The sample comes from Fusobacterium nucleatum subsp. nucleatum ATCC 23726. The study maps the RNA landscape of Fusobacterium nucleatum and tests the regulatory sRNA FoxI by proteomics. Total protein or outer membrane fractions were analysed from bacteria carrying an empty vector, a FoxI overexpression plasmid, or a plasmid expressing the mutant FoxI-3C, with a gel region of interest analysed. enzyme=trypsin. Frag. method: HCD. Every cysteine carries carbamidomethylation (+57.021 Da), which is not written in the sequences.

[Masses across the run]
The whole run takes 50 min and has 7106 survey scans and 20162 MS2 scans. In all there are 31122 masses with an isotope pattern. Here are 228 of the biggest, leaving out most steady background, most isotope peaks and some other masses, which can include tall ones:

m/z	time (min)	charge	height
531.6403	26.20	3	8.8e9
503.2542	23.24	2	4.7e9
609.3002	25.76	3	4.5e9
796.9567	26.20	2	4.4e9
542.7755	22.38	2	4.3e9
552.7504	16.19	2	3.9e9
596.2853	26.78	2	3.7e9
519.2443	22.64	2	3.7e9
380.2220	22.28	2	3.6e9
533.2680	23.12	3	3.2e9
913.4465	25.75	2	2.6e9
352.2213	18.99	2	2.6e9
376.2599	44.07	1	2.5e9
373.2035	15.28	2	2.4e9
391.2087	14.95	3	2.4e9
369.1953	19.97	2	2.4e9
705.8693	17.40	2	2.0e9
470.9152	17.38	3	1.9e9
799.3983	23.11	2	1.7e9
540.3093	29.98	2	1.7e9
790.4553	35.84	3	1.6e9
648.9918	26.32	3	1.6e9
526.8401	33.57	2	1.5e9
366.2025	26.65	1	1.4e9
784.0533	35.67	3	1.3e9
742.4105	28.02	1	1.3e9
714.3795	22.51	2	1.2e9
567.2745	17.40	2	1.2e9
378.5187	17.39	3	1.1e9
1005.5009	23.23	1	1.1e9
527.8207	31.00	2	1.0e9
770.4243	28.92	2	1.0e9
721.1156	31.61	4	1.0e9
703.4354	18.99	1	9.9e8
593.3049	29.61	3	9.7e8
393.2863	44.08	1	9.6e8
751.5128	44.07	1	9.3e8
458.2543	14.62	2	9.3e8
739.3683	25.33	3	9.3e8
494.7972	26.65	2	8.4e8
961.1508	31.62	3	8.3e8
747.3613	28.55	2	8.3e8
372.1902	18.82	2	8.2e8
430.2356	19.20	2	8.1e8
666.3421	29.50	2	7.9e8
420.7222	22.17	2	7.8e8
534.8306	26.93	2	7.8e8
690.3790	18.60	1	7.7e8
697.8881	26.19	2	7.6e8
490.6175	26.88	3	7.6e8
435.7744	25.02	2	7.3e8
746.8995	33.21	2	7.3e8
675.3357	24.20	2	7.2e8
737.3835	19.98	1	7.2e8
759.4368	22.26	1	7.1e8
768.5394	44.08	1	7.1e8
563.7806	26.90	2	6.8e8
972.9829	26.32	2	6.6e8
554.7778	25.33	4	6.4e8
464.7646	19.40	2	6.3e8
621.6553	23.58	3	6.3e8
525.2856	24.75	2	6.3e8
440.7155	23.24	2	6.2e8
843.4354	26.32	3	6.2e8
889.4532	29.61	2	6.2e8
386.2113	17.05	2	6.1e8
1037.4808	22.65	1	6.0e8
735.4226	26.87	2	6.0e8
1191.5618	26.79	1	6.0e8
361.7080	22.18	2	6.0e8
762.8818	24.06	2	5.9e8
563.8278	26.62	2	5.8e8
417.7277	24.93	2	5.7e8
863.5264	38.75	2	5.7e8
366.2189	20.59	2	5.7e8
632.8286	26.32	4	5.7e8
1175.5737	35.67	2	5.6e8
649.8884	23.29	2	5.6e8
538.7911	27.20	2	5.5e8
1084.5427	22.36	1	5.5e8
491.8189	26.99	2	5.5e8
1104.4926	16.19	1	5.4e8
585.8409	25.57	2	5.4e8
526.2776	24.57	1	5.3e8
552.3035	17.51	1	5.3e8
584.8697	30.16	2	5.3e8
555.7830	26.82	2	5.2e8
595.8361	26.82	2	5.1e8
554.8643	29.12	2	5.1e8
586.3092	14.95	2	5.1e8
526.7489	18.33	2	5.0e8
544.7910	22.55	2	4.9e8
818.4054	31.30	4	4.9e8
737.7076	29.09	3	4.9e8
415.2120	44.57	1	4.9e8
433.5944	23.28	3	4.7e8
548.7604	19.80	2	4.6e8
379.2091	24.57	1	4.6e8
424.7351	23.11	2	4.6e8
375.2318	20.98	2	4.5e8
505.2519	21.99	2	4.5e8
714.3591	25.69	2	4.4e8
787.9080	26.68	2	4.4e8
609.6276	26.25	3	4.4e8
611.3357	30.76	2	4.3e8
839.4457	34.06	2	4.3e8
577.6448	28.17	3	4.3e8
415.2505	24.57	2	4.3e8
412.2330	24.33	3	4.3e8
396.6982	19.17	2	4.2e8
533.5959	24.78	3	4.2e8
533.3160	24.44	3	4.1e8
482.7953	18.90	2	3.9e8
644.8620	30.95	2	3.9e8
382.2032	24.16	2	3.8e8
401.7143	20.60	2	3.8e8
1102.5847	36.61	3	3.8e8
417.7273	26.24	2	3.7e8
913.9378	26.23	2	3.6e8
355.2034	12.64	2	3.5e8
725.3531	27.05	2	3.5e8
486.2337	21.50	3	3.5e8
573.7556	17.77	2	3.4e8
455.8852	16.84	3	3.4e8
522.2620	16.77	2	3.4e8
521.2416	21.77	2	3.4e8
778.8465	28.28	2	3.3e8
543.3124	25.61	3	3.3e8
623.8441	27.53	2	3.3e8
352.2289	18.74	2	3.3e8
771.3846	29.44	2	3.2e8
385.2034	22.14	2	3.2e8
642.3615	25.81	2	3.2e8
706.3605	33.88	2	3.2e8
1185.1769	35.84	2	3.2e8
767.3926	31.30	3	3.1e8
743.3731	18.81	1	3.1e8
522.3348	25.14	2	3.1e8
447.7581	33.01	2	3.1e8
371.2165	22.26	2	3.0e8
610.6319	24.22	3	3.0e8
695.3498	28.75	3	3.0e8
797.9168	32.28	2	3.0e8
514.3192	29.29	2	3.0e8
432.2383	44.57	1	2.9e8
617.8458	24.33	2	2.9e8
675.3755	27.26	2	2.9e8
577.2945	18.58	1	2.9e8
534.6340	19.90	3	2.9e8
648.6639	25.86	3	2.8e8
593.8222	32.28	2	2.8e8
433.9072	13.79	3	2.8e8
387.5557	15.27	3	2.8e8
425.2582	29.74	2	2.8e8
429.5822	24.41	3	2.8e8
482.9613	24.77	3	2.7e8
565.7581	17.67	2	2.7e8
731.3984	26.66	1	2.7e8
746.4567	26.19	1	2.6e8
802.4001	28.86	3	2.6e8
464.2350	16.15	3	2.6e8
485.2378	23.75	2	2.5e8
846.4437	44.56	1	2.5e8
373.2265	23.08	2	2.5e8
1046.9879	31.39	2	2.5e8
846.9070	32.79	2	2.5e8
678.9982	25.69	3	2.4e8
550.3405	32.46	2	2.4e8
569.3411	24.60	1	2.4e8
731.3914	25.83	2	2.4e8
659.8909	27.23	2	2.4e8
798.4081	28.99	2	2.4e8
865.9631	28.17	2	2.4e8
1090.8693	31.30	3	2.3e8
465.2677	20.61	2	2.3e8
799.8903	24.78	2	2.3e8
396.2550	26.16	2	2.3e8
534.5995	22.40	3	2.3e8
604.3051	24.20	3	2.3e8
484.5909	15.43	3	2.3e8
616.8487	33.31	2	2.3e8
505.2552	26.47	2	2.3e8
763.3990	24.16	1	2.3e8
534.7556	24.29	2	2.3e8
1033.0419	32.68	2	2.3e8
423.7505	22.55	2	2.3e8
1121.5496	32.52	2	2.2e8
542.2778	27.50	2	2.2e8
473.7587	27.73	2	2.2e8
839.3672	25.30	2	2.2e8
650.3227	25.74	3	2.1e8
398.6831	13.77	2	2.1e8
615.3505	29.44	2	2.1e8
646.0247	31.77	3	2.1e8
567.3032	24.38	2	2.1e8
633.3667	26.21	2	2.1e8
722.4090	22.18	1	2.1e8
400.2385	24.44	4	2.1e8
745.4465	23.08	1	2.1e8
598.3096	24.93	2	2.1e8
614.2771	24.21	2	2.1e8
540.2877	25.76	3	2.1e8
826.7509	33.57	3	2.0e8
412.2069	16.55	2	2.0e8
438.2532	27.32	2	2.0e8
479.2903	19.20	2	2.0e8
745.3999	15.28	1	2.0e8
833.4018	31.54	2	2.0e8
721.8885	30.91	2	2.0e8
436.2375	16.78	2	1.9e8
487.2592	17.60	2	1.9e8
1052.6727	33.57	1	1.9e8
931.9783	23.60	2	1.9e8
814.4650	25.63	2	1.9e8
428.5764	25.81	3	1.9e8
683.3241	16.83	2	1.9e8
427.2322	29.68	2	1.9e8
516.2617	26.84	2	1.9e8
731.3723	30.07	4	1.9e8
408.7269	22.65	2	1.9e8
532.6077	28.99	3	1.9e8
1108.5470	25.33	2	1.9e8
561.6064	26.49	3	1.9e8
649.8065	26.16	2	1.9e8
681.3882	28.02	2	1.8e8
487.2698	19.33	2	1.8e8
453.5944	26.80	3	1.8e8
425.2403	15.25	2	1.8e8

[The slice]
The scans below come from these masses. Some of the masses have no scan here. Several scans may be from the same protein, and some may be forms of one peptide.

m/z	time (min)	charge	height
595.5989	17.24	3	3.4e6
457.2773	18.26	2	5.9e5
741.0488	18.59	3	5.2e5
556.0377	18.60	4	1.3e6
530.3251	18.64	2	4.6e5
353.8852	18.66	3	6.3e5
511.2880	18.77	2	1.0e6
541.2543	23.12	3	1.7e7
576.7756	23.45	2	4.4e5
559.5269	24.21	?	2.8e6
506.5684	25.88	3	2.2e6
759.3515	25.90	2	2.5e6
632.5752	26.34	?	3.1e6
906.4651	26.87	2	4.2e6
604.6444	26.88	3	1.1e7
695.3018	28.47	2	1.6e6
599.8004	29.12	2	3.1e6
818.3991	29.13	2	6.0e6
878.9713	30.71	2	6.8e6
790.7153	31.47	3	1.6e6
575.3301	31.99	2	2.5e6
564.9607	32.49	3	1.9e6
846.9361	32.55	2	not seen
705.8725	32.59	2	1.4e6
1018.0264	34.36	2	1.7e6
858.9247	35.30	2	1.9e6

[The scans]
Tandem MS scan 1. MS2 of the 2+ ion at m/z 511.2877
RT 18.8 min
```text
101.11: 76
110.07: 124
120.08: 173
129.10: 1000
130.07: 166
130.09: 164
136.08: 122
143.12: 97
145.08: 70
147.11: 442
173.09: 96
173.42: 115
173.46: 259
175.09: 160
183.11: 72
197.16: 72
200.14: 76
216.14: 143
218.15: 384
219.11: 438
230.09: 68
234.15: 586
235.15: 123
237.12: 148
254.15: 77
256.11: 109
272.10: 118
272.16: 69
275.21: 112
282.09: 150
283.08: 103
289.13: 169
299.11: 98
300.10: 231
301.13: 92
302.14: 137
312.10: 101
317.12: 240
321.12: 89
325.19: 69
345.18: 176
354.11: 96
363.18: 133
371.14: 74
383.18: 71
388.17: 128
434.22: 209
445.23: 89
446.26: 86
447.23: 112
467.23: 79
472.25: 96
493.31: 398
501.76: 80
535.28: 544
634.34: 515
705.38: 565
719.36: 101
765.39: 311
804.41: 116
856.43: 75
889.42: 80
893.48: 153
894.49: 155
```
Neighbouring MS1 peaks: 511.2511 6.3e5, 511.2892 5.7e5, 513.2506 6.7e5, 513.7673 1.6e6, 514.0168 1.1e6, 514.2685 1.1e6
Matched peaks:
m/z 147.11: y1 +K
m/z 218.15: y2 +A
m/z 446.26: y4 +LD
m/z 765.39: y7 +GFD
m/z 893.48: y8 +K
m/z 447.23: y8++
m/z 804.41: b7
m/z 129.10: y1-H2O
m/z 130.09: y1-NH3
m/z 200.14: y2-H2O
m/z 101.11: a1
m/z 120.08: immonium F
m/z 894.49: y8 M+1
Top hit: KKGFDLDAK
Certainty: 75%
Also possible: nothing close

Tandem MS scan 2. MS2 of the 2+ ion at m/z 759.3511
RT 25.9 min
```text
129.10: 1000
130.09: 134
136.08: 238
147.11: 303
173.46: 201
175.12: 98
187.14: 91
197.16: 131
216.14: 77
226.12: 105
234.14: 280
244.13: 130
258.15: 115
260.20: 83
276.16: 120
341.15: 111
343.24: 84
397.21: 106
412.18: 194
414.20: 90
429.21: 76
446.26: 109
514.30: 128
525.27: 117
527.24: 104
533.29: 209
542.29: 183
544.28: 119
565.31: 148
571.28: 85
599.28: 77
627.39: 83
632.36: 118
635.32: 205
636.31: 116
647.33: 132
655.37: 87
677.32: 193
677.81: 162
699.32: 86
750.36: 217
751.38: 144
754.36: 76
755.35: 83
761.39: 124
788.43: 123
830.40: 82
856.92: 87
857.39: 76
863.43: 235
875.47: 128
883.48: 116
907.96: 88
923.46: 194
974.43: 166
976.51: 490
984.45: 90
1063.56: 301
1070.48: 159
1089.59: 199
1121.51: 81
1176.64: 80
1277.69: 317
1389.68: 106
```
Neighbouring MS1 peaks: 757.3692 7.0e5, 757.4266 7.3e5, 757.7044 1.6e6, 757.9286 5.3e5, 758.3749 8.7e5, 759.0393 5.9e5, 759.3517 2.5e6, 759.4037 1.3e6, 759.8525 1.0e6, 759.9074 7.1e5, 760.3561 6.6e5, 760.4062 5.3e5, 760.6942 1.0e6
Matched peaks:
m/z 147.11: y1 +K
m/z 234.14: y2 +S
m/z 397.21: y3 +Y
m/z 544.28: y4 +F
m/z 1070.48: y9
m/z 974.43: b9
m/z 129.10: y1-H2O
m/z 130.09: y1-NH3
m/z 216.14: y2-H2O
m/z 527.24: y9-NH3++
m/z 750.36: parent-H2O++
m/z 136.08: immonium Y
Top hit: KGDFPNAEDFYSK
Certainty: 90%
Also possible: nothing close
Apparently also in the isolation window: KITISTSGVVSGIEK, 2+, precursor 759.94. Ions: y2 276.16, b3 343.24, y4 446.26, y5 533.29, y6 632.36, y11 1063.56

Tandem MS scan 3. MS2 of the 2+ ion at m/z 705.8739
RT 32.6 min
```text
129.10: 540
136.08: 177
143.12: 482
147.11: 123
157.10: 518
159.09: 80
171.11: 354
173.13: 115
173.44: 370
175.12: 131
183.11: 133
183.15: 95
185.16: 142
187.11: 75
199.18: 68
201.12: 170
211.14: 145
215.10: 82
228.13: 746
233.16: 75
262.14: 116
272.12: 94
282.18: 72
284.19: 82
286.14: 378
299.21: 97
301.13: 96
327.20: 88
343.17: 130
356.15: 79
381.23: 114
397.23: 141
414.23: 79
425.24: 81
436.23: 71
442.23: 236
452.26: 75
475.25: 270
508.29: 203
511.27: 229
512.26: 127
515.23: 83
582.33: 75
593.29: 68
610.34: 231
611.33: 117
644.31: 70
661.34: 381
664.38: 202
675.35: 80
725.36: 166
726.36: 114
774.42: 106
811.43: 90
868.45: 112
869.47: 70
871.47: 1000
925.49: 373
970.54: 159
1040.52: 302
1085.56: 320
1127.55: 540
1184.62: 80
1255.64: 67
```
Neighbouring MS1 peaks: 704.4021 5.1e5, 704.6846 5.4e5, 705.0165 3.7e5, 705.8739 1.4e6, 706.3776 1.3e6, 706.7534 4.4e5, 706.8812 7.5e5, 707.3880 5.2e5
Matched peaks:
m/z 175.12: y1 +R
m/z 508.29: y4 +GLY
m/z 664.38: y6 +GV
m/z 811.43: y7 +F
m/z 868.45: y8 +G
m/z 925.49: y9 +G
m/z 1040.52: y10 +N[Deamidated]
m/z 1127.55: y11 +S
m/z 171.11: b2 +GI
m/z 143.12: a2
m/z 327.20: int(GVGL)
m/z 136.08: immonium Y
Top hit: GIISN[Deamidated]GGFGVGLYR
Certainty: 99%
Also possible: nothing close

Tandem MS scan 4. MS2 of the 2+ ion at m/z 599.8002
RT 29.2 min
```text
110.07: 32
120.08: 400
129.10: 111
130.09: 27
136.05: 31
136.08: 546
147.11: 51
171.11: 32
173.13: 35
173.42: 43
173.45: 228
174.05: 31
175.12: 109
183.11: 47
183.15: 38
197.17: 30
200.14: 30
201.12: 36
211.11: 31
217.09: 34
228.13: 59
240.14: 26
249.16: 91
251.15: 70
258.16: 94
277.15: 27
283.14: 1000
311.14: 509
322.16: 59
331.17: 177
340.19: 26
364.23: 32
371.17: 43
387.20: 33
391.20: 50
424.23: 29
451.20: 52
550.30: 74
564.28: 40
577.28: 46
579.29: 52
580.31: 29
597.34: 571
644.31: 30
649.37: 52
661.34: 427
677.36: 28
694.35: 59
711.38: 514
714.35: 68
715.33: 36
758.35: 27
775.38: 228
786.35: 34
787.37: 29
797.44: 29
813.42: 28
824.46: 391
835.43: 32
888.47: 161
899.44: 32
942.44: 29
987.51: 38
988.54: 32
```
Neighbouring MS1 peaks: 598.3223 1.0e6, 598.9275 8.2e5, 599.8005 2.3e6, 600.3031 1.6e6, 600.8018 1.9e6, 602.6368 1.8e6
Matched peaks:
m/z 175.12: y1 +R
m/z 322.16: y2 +M[Oxidation]
m/z 451.20: y3 +E
m/z 564.28: y4 +I
m/z 661.34: y5 +P
m/z 331.17: y5++
m/z 775.38: y6 +N
m/z 888.47: y7 +I
m/z 311.14: b2 +FY
m/z 424.23: b3 +I
m/z 258.16: y2-CH4SO
m/z 387.20: y3-CH4SO
m/z 597.34: y5-CH4SO
m/z 644.31: y5-NH3
m/z 711.38: y6-CH4SO
m/z 758.35: y6-NH3
m/z 824.46: y7-CH4SO
m/z 283.14: a2
m/z 200.14: int(IN-CO)
m/z 228.13: int(IN)
m/z 249.16: int(YI-CO)
m/z 277.15: int(YI)
m/z 340.19: int(PIE)
m/z 391.20: int(YIN)
m/z 120.08: immonium F
m/z 136.08: immonium Y
Top hit: FYINPIEM[Oxidation]R
Certainty: 99%
Also possible: nothing close

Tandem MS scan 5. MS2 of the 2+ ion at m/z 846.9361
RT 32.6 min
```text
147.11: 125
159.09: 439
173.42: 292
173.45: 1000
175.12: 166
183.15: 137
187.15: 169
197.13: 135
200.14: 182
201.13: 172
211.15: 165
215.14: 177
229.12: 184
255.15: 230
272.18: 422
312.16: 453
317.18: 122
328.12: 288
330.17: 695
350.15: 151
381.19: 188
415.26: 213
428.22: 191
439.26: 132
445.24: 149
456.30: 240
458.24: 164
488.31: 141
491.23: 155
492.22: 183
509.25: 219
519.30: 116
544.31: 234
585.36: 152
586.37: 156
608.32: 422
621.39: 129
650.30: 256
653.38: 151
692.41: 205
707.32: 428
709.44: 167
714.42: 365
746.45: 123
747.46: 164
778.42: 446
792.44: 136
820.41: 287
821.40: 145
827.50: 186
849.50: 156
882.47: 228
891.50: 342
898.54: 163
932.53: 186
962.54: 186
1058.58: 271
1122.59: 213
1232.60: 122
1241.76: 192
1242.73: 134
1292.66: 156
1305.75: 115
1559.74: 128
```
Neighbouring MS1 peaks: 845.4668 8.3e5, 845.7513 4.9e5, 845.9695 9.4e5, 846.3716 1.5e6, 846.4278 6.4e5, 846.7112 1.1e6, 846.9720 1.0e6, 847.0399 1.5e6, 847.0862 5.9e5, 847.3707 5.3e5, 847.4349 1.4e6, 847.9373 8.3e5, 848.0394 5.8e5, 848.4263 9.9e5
Matched peaks:
m/z 147.11: y1 +K
m/z 381.19: y3 +M[Oxidation]S
m/z 509.25: y4 +Q
m/z 608.32: y5 +V
m/z 778.42: y7 +GI
m/z 891.50: y8 +L
m/z 962.54: y9 +A
m/z 1122.59: y10 +C
m/z 215.14: b2 +IT
m/z 330.17: b3 +D
m/z 491.23: y4-H2O
m/z 492.22: y4-NH3
m/z 714.42: y7-CH4SO
m/z 898.54: y9-CH4SO
m/z 1058.58: y10-CH4SO
m/z 197.13: b2-H2O
m/z 312.16: b3-H2O
m/z 187.15: a2
Top hit: ITDLQCALGIVQM[Oxidation]SK
Certainty: 99%
Also possible: nothing close

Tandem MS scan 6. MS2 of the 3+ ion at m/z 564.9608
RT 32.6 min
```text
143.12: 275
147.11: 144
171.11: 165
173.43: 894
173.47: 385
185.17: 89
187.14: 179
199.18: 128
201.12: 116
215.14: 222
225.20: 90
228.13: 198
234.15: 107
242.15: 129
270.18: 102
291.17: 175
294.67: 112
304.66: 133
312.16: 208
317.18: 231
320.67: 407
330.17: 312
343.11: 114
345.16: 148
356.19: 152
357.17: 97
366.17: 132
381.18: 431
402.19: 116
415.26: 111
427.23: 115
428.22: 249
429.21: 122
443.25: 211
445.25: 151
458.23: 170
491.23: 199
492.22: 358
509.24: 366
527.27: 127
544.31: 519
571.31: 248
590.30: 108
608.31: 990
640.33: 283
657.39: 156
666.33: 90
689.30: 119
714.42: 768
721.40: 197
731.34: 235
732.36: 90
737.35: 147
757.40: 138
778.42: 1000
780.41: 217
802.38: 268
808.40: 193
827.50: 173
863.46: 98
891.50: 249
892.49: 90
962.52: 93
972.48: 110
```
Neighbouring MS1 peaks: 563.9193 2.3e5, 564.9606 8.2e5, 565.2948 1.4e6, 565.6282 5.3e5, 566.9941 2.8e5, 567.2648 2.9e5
The same neutral mass as scan 5, at another charge and at about the same time. Shared peaks include scan 5's b2, b3, y1, y3, y4, y5, y7 and y8.
Matched peaks:
m/z 147.11: y1 +K
m/z 234.15: y2 +S
m/z 381.18: y3 +M[Oxidation]
m/z 509.24: y4 +Q
m/z 608.31: y5 +V
m/z 304.66: y5++
m/z 721.40: y6 +I
m/z 778.42: y7 +G
m/z 891.50: y8 +L
m/z 527.27: y14+++
m/z 215.14: b2 +IT
m/z 330.17: b3 +D
m/z 443.25: b4 +L
m/z 571.31: b5 +Q
m/z 731.34: b6 +C
m/z 802.38: b7 +A
m/z 972.48: b9 +LG
m/z 317.18: y3-CH4SO
m/z 445.25: y4-CH4SO
m/z 491.23: y4-H2O
m/z 492.22: y4-NH3
m/z 544.31: y5-CH4SO
m/z 590.30: y5-H2O
m/z 714.42: y7-CH4SO
m/z 827.50: y8-CH4SO
m/z 312.16: b3-H2O
m/z 187.14: a2
m/z 143.12: int(LG-CO)
m/z 171.11: int(LG)
m/z 228.13: int(VQ)
m/z 242.15: int(LQ)
m/z 345.16: int(CAL)
Top hit: ITDLQCALGIVQM[Oxidation]SK
Certainty: 99%
Also possible: nothing close

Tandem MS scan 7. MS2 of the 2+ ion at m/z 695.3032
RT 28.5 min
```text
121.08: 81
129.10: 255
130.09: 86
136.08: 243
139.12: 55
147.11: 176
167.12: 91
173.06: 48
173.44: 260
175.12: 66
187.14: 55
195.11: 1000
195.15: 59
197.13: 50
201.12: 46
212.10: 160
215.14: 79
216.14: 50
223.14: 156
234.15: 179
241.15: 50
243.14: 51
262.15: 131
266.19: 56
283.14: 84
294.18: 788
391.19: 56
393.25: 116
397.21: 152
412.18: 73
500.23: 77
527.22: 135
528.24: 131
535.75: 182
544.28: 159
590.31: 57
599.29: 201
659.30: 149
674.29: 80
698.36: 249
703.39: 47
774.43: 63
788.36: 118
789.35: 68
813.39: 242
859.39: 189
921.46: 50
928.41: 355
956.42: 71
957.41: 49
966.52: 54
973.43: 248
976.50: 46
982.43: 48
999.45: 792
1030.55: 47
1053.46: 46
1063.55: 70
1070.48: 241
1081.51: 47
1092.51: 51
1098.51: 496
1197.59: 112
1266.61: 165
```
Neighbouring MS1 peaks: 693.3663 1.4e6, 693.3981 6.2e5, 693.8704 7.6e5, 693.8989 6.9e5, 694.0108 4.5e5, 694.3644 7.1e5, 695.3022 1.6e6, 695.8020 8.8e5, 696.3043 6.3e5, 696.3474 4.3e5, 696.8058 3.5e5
Against scan 2, the neutral mass is about 128.10 Da lighter. Recurring here: scan 2's y1, y2, y3, y4 and y9.
Matched peaks:
m/z 147.11: y1 +K
m/z 234.15: y2 +S
m/z 397.21: y3 +Y
m/z 544.28: y4 +F
m/z 659.30: y5 +D
m/z 859.39: y7 +AE
m/z 973.43: y8 +N
m/z 1070.48: y9 +P
m/z 535.75: y9++
m/z 173.06: b2 +GD
m/z 129.10: y1-H2O
m/z 130.09: y1-NH3
m/z 216.14: y2-H2O
m/z 1053.46: y9-NH3
m/z 283.14: int(PNA)
m/z 412.18: int(PNAE)
m/z 136.08: immonium Y
Top hit: GDFPNAEDFYSK
Certainty: 99%
Also possible: nothing close

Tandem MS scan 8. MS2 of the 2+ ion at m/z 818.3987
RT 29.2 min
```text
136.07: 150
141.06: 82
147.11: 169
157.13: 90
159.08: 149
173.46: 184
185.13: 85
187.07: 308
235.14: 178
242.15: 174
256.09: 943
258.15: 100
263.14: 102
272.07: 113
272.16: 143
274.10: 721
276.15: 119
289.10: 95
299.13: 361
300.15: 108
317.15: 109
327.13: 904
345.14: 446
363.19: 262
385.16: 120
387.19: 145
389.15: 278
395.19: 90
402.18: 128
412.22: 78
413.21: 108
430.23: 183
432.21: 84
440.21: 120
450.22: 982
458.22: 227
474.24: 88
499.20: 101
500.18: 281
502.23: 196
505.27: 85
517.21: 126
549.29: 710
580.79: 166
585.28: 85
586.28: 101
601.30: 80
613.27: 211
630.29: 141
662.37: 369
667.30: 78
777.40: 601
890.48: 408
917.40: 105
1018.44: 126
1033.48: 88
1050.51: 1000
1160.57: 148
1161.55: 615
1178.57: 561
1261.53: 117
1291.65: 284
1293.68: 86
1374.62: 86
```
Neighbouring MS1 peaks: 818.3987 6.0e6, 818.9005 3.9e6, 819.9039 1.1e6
Matched peaks:
m/z 147.11: y1 +K
m/z 276.15: y2 +E
m/z 363.19: y3 +S
m/z 450.22: y4 +S
m/z 549.29: y5 +V
m/z 662.37: y6 +I
m/z 777.40: y7 +D
m/z 890.48: y8 +I
m/z 1050.51: y9 +C
m/z 1178.57: y10 +Q
m/z 1291.65: y11 +L
m/z 187.07: b2 +AD
m/z 274.10: b3 +S
m/z 345.14: b4 +A
m/z 458.22: b5 +L
m/z 586.28: b6 +Q
m/z 258.15: y2-H2O
m/z 432.21: y4-H2O
m/z 1033.48: y9-NH3
m/z 1160.57: y10-H2O
m/z 1161.55: y10-NH3
m/z 580.79: y10-H2O++
m/z 256.09: b3-H2O
m/z 327.13: b4-H2O
m/z 440.21: b5-H2O
m/z 159.08: a2
m/z 317.15: a4
m/z 430.23: a5
m/z 157.13: int(AL-CO)
m/z 185.13: int(AL)
m/z 242.15: int(LQ)
m/z 272.16: int(SAL)
m/z 289.10: int(QC)
m/z 387.19: int(DSAL)
m/z 389.15: int(CID)
m/z 402.18: int(LQC)
m/z 502.23: int(CIDI)
m/z 517.21: int(QCID)
Top hit: ADSALQCIDIVSSEK
Certainty: 99%
Also possible: nothing close

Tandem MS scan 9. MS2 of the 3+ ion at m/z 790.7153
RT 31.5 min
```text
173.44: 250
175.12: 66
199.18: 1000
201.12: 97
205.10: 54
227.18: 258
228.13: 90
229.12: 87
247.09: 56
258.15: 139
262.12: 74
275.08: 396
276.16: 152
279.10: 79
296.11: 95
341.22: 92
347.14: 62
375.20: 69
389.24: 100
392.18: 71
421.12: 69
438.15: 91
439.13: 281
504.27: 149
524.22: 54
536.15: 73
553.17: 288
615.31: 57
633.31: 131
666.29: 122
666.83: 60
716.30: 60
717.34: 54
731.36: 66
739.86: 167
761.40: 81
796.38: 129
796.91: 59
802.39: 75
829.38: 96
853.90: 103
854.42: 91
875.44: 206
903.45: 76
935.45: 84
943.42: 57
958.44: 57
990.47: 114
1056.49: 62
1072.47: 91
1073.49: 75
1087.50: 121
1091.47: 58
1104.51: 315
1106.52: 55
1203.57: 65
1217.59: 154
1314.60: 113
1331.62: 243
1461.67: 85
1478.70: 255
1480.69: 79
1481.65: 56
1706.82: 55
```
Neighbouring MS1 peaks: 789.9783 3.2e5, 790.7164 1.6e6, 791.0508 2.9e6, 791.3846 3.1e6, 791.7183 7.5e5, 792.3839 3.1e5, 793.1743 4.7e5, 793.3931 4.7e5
Matched peaks:
m/z 276.16: y2 +EK
m/z 389.24: y3 +I
m/z 504.27: y4 +D
m/z 633.31: y5 +E
m/z 761.40: y6 +K
m/z 875.44: y7 +N
m/z 990.47: y8 +D
m/z 1104.51: y9 +N
m/z 1217.59: y10 +L
m/z 1331.62: y11 +N
m/z 1478.70: y12 +F
m/z 739.86: y12++
m/z 1706.82: y14 +DI
m/z 853.90: y14++
m/z 935.45: y15++ +Y
m/z 1072.47: y17++ +NC
m/z 227.18: b2 +LI
m/z 341.22: b3 +N
m/z 258.15: y2-H2O
m/z 615.31: y5-H2O
m/z 1087.50: y9-NH3
m/z 1314.60: y11-NH3
m/z 1461.67: y12-NH3
m/z 199.18: a2
m/z 201.12: int(DI-CO)
m/z 228.13: int(IN)
m/z 229.12: int(DI)
m/z 262.12: int(FN)
m/z 275.08: int(NC)
m/z 279.10: int(YD)
m/z 375.20: int(IFN)
m/z 392.18: int(YDI)
Top hit: LINCYDIFNLNDNKEDIEK
Certainty: 99%
Also possible: nothing close

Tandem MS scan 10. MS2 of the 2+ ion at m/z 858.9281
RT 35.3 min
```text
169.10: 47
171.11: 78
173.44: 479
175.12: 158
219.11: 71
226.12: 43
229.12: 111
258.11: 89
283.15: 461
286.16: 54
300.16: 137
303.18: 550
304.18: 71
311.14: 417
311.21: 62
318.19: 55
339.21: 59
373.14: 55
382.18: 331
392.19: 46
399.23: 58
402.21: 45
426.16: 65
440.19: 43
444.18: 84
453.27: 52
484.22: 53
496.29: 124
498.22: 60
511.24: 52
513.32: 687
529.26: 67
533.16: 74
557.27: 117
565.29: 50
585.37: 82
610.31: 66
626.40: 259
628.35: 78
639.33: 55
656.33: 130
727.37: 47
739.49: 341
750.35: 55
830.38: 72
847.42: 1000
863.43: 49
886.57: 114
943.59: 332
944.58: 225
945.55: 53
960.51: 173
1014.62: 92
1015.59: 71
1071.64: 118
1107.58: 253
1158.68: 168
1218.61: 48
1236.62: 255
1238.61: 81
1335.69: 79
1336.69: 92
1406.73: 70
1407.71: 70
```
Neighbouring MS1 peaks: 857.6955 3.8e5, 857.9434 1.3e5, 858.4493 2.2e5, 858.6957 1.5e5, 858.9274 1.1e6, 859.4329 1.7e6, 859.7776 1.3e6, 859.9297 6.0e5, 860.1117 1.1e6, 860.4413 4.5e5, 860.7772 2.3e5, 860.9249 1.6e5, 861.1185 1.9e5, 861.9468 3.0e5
Matched peaks:
m/z 175.12: y1 +R
m/z 303.18: y2 +Q
m/z 847.42: y7
m/z 960.51: y8 +L
m/z 1107.58: y9 +F
m/z 1236.62: y10 +E
m/z 1335.69: y11 +V
m/z 1406.73: y12 +A
m/z 311.14: b2 +YF
m/z 382.18: b3 +A
m/z 286.16: y2-NH3
m/z 1218.61: y10-H2O
m/z 283.15: a2
m/z 171.11: int(AV)
m/z 219.11: int(FA)
m/z 229.12: int(VE)
m/z 300.16: int(AVE)
m/z 318.19: int(FAV)
m/z 1336.69: y11 M+1
Top hit: YFAVEFLPGQFDQR
Certainty: 90%
Also possible: nothing close
Apparently also in the isolation window: AGEADLVIAGGTESM[Oxidation]SGAGFILPGAIR, 3+, precursor 859.44. Ions: b3 258.11, b5 444.18, y5 513.32, y6 626.40, y7 739.49, y8 886.57, y9 943.59, y11 1071.64, y12 1158.68

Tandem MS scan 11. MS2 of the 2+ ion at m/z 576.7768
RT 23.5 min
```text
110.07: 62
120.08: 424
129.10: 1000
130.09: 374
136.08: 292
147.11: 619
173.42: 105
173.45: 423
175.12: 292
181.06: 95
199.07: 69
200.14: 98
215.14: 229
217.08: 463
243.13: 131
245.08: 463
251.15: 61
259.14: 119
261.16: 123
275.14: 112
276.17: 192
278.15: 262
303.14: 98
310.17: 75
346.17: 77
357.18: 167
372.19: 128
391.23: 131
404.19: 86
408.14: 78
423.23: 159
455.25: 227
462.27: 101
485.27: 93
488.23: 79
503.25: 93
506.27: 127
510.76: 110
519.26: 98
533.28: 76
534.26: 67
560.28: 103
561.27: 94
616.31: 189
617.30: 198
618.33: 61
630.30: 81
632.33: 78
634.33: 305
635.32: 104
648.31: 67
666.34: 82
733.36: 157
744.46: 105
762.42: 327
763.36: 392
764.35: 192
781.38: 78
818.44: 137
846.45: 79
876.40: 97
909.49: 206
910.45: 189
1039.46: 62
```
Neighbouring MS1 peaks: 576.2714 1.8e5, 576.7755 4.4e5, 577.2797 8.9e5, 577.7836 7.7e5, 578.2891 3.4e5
Matched peaks:
m/z 147.11: y1 +K
m/z 261.16: y2 +N
m/z 666.34: y5 +YLE
m/z 781.38: y6 +D
m/z 1039.46: y8 +EE
m/z 243.13: b2 +IE
m/z 763.36: b6
m/z 129.10: y1-H2O
m/z 130.09: y1-NH3
m/z 372.19: y3-H2O
m/z 485.27: y4-H2O
m/z 764.35: y6-NH3
m/z 215.14: a2
m/z 357.18: int(LEN)
m/z 408.14: int(EDY)
m/z 136.08: immonium Y
Top hit: IEEDYLENK
Certainty: 99%
Also possible: nothing close

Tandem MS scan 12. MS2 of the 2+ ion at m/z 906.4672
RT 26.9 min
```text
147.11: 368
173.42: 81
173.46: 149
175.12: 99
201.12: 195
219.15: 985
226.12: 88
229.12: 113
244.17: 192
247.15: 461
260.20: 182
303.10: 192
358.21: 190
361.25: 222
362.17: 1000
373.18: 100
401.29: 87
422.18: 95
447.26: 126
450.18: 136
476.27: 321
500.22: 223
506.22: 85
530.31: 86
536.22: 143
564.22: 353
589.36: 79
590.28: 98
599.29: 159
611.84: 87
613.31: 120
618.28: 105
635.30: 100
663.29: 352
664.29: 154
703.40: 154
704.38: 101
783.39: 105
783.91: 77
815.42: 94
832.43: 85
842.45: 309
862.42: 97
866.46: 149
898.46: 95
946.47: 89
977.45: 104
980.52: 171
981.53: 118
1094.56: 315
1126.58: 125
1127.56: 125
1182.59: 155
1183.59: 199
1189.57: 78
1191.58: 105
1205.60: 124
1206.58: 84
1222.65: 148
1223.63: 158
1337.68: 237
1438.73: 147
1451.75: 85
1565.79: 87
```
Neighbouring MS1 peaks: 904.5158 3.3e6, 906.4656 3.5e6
Matched peaks:
m/z 147.11: y1 +K
m/z 260.20: y2 +I
m/z 361.25: y3 +T
m/z 476.27: y4 +D
m/z 589.36: y5 +I
m/z 703.40: y6 +N
m/z 866.46: y7 +Y
m/z 980.52: y8 +N
m/z 1094.56: y9 +N
m/z 1222.65: y10 +K
m/z 611.84: y10++
m/z 1337.68: y11 +D
m/z 1565.79: y13 +DI
m/z 247.15: b2 +FV
m/z 362.17: b3 +D
m/z 590.28: b5 +ID
m/z 832.43: b7 +KN
m/z 946.47: b8 +N
m/z 219.15: a2
m/z 201.12: int(DI-CO)
m/z 229.12: int(DI)
Top hit: FVDIDKNNYNIDTIK
Certainty: 99%
Also possible: nothing close

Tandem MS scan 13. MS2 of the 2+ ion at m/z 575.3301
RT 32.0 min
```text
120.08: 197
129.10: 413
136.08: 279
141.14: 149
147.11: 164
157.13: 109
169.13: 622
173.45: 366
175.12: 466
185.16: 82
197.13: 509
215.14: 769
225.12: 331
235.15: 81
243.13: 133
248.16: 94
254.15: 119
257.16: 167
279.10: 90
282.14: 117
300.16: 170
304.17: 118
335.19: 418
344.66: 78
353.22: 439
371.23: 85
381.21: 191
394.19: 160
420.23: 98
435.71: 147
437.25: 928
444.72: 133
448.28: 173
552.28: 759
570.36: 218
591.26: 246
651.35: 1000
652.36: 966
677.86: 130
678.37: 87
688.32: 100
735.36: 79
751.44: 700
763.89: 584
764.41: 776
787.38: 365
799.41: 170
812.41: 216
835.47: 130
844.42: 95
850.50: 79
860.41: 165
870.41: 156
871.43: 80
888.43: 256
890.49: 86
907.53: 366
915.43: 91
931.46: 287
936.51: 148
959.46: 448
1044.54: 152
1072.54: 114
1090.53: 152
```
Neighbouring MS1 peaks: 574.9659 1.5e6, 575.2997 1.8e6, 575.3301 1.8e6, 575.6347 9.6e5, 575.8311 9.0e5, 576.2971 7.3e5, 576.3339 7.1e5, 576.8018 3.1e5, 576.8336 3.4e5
Matched peaks:
m/z 147.11: y1 +K
m/z 248.16: y2 +T
m/z 335.19: y3 +S
m/z 448.28: y4 +I
m/z 652.36: y6 +GF
m/z 751.44: y7 +V
m/z 850.50: y8 +V
m/z 907.53: y9 +G
m/z 243.13: b2 +EL
m/z 300.16: b3 +G
m/z 129.10: y1-H2O
m/z 890.49: y9-NH3
m/z 225.12: b2-H2O
m/z 282.14: b3-H2O
m/z 381.21: b4-H2O
m/z 215.14: a2
m/z 304.17: int(VGF)
m/z 120.08: immonium F
Top hit: ELGVVGFISTK
Certainty: 99%
Also possible: nothing close

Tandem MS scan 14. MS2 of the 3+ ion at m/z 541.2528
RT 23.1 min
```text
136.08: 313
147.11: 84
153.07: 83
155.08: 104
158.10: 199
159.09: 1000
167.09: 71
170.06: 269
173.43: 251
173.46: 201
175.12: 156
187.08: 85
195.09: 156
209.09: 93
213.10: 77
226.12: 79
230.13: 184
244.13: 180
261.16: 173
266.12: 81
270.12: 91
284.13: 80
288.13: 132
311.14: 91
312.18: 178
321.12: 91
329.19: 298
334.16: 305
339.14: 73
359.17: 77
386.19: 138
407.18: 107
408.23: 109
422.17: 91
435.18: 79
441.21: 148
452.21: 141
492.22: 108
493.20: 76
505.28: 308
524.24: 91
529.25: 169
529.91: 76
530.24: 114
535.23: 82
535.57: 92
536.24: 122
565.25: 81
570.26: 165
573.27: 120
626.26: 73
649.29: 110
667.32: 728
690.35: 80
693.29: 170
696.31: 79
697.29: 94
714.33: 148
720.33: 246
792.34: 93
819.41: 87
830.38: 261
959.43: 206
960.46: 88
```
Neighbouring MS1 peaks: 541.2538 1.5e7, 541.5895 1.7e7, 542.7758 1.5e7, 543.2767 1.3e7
Matched peaks: none made
Top hit: no reliable match

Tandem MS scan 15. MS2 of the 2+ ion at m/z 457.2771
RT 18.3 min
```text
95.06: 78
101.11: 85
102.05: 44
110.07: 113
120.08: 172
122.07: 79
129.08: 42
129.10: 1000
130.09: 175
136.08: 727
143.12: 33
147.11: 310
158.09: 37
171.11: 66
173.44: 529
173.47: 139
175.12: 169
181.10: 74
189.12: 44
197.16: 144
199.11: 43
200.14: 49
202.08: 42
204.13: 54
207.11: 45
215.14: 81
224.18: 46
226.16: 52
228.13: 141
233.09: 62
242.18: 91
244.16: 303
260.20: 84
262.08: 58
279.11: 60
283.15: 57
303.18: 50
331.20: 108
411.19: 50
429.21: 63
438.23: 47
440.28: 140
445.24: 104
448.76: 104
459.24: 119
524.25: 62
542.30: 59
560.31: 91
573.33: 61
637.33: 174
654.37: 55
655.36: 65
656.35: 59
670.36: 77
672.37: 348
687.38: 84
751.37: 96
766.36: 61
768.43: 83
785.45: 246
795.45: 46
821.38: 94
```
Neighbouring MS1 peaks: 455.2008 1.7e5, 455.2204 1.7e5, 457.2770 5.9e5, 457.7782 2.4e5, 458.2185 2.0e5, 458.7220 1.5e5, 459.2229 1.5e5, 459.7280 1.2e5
Matched peaks:
m/z 147.11: y1 +K
m/z 244.16: y2 +P
m/z 331.20: y3 +S
m/z 445.24: y4 +N
m/z 785.45: y7 +LNI
m/z 242.18: b2 +KL
m/z 129.10: y1-H2O
m/z 130.09: y1-NH3
m/z 224.18: b2-H2O
m/z 101.11: a1
m/z 448.76: parent-NH3++
m/z 429.21: int(NINS)
Top hit: KLNINSPK
Certainty: 99%
Also possible: nothing close

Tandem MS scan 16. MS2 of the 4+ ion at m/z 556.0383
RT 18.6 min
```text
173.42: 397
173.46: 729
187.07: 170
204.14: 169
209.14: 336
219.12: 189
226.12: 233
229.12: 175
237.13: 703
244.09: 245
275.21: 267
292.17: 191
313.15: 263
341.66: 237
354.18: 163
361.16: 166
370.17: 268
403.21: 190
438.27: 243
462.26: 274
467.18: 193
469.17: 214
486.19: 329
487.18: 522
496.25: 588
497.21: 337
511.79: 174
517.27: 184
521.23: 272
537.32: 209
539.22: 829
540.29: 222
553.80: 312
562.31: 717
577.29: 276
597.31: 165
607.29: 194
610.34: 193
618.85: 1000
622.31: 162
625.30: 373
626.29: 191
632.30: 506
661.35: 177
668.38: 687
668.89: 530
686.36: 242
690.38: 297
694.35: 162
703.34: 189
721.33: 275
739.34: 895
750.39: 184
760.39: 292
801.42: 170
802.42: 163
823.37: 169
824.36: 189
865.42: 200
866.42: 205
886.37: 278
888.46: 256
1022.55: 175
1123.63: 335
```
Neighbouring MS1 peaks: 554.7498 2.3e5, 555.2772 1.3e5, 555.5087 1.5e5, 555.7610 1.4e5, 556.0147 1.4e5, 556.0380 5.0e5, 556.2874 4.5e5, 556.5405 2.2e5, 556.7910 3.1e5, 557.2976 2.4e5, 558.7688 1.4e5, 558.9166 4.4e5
Matched peaks:
m/z 275.21: y2 +KK
m/z 438.27: y3 +Y
m/z 1022.55: y8
m/z 511.79: y8++
m/z 1123.63: y9 +T
m/z 562.31: y9++
m/z 618.85: y10++ +L
m/z 668.38: y11++ +V
m/z 237.13: b2 +HV
m/z 496.25: b5 +TTG
m/z 625.30: b6 +E
m/z 313.15: b6++
m/z 341.66: b7++ +G
m/z 739.34: b8 +G
m/z 370.17: b8++
m/z 886.37: b9 +M[Oxidation]
m/z 553.80: y9-NH3++
m/z 610.34: y10-NH3++
m/z 607.29: b6-H2O
m/z 721.33: b8-H2O
m/z 361.16: b8-H2O++
m/z 209.14: a2
m/z 187.07: int(GE)
m/z 229.12: int(EV)
m/z 244.09: int(GEG)
Top hit: HVTTGEGGM[Oxidation]VLTNNKEVYKK
Certainty: 99%
Also possible: nothing close

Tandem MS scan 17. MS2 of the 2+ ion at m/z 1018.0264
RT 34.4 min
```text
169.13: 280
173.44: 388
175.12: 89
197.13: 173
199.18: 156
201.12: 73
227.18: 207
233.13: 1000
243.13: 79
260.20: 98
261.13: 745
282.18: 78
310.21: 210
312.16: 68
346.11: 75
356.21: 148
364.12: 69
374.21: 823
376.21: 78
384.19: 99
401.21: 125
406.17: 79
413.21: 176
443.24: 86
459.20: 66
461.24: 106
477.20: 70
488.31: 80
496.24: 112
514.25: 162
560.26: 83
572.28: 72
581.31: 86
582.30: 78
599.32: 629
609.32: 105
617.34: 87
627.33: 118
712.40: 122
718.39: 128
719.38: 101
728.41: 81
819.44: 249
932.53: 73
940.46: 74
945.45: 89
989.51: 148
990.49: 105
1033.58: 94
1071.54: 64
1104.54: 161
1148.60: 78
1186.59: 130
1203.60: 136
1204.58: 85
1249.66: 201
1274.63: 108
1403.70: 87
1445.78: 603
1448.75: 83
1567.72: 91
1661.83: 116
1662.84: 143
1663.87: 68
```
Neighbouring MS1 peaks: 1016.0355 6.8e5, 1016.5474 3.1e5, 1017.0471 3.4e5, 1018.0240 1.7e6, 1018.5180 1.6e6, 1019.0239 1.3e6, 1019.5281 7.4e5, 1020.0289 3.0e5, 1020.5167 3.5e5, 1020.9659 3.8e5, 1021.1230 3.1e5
Matched peaks:
m/z 260.20: y2 +LK
m/z 488.31: y4 +LD
m/z 617.34: y5 +E
m/z 718.39: y6 +T
m/z 819.44: y7 +T
m/z 932.53: y8 +I
m/z 1033.58: y9 +T
m/z 1148.60: y10 +D
m/z 1249.66: y11 +T
m/z 1445.78: y13 +PV
m/z 1661.83: y15 +SE
m/z 261.13: b2 +M[Oxidation]I
m/z 374.21: b3 +L
m/z 461.24: b4 +S
m/z 197.13: b2-CH4SO
m/z 310.21: b3-CH4SO
m/z 443.24: b4-H2O
m/z 572.28: b5-H2O
m/z 233.13: a2
m/z 199.18: int(IL-CO)
m/z 201.12: int(LS)
m/z 227.18: int(IL)
m/z 243.13: int(EL)
m/z 413.21: int(SEPV)
m/z 514.25: int(PVTDT)
m/z 627.33: int(PVTDTI)
m/z 1662.84: y15 M+1
Top hit: M[Oxidation]ILSEPVTDTITTELDLK
Certainty: 99%
Also possible: nothing close

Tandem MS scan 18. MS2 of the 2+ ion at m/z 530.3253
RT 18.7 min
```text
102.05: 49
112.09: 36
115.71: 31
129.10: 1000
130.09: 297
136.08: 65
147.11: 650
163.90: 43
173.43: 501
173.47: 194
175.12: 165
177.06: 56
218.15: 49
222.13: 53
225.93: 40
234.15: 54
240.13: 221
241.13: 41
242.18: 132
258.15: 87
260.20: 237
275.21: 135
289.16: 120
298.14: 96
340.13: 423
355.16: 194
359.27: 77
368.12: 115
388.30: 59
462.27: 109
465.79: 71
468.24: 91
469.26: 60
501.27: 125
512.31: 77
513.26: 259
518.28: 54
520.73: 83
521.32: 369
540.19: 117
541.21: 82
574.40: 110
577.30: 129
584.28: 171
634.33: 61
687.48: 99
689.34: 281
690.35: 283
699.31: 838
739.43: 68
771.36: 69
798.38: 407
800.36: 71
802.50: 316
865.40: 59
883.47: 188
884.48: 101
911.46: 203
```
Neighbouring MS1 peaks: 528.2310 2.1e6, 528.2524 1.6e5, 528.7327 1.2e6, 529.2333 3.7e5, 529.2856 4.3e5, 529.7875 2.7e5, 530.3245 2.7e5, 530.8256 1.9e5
Matched peaks:
m/z 147.11: y1 +K
m/z 275.21: y2 +K
m/z 388.30: y3 +L
m/z 574.40: y5 +SV
m/z 687.48: y6 +L
m/z 802.50: y7 +D
m/z 258.15: b2 +EK
m/z 129.10: y1-H2O
m/z 130.09: y1-NH3
m/z 240.13: b2-H2O
m/z 355.16: b3-H2O
m/z 468.24: b4-H2O
m/z 102.05: a1
m/z 521.32: parent-H2O++
Top hit: EKDLSVLKK
Certainty: 90%
Also possible: nothing close
Apparently also in the isolation window: RTPNDDVLK, 2+, precursor 529.29. Ions: y2 260.20, y3 359.27, b4 469.26, b5 584.28, b6 699.31, b7 798.38, b8 911.46

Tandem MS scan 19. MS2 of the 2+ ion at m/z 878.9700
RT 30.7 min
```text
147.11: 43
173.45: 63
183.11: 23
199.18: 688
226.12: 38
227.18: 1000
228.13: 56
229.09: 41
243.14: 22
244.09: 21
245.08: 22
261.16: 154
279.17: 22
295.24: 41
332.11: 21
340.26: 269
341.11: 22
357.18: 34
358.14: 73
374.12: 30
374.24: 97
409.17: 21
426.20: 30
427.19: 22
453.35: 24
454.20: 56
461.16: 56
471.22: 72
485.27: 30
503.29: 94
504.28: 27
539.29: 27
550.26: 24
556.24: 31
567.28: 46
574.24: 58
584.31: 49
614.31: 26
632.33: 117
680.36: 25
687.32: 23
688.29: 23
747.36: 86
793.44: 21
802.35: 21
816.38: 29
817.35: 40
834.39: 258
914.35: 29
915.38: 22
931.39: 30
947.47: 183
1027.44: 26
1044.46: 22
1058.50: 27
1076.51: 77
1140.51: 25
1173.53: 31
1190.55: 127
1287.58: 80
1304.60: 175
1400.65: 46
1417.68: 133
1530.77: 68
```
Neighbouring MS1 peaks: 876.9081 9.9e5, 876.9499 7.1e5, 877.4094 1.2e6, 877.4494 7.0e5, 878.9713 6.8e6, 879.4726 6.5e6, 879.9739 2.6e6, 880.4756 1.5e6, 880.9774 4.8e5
Matched peaks:
m/z 147.11: y1 +K
m/z 261.16: y2 +N
m/z 374.24: y3 +L
m/z 503.29: y4 +E
m/z 632.33: y5 +E
m/z 747.36: y6 +D
m/z 834.39: y7 +S
m/z 947.47: y8 +L
m/z 1076.51: y9 +E
m/z 1190.55: y10 +N
m/z 1304.60: y11 +N
m/z 1417.68: y12 +L
m/z 1530.77: y13 +I
m/z 227.18: b2 +II
m/z 340.26: b3 +I
m/z 453.35: b4 +L
m/z 485.27: y4-H2O
m/z 614.31: y5-H2O
m/z 816.38: y7-H2O
m/z 1058.50: y9-H2O
m/z 1173.53: y10-NH3
m/z 1287.58: y11-NH3
m/z 1400.65: y12-NH3
m/z 793.44: b7-NH3
m/z 199.18: a2
m/z 228.13: int(LN)
m/z 229.09: int(NN)
m/z 244.09: int(NE)
m/z 245.08: int(DE)
m/z 332.11: int(SDE)
m/z 358.14: int(NNE)
m/z 374.12: int(DEE)
m/z 461.16: int(SDEE)
m/z 471.22: int(LNNE)
Top hit: IIILNNELSDEELNK
Certainty: 99%
Also possible: nothing close

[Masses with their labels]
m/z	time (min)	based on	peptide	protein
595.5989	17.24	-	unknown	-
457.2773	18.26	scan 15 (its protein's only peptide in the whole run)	KLNINSPK	NMT1/THI5-like protein (D5RB01) (rests on one peptide)
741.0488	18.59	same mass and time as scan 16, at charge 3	HVTTGEGGM[Oxidation]VLTNNKEVYKK	pseC
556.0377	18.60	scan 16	HVTTGEGGM[Oxidation]VLTNNKEVYKK	pseC
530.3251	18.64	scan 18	EKDLSVLKK	purL
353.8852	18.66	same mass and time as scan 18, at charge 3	EKDLSVLKK	purL
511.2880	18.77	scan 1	KKGFDLDAK (uncertain)	purL, if the peptide is right
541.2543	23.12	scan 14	unknown	-
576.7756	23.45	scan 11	IEEDYLENK	Polysaccharide deacetylase (D5RFT0)
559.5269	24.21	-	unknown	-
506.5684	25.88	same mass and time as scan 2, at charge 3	KGDFPNAEDFYSK	pseC
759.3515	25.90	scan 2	KGDFPNAEDFYSK	pseC
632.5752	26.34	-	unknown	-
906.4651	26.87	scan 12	FVDIDKNNYNIDTIK	pseC
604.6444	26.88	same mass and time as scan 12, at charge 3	FVDIDKNNYNIDTIK	pseC
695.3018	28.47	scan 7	GDFPNAEDFYSK	pseC
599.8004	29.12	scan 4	FYINPIEM[Oxidation]R	purL
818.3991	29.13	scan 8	ADSALQCIDIVSSEK	purL
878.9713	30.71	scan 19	IIILNNELSDEELNK	purL
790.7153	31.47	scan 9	LINCYDIFNLNDNKEDIEK	purL
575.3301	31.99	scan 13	ELGVVGFISTK	Polysaccharide deacetylase (D5RFT0)
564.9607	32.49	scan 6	ITDLQCALGIVQM[Oxidation]SK	pseC
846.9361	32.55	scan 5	ITDLQCALGIVQM[Oxidation]SK	pseC
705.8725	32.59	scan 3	GIISN[Deamidated]GGFGVGLYR	ptsP
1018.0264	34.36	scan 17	M[Oxidation]ILSEPVTDTITTELDLK	purL
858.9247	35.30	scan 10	YFAVEFLPGQFDQR	purL

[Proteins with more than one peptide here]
- Scans 2, 5, 6, 7, 12 and 16: 5 peptides of UDP-4-keto-6-deoxy-N-acetylglucosamine 4-aminotransferase (pseC, D5RFF7). These scans cover residues 98-112, 185-204, 240-254 and 357-369 of its 400 residues.
- Scans 4, 8, 9, 10, 17, 18 and 19: 7 peptides of Phosphoribosylformylglycinamidine synthase (purL, D5RA32). These scans cover residues 42-60, 64-81, 85-113, 123-137 and 141-158 of its 1249 residues. Scan 1 may belong here too.
- Scans 11 and 13: 2 peptides of Polysaccharide deacetylase (HMPREF0397_2065, D5RFT0). These scans cover residues 275-283 and 314-324 of its 370 residues.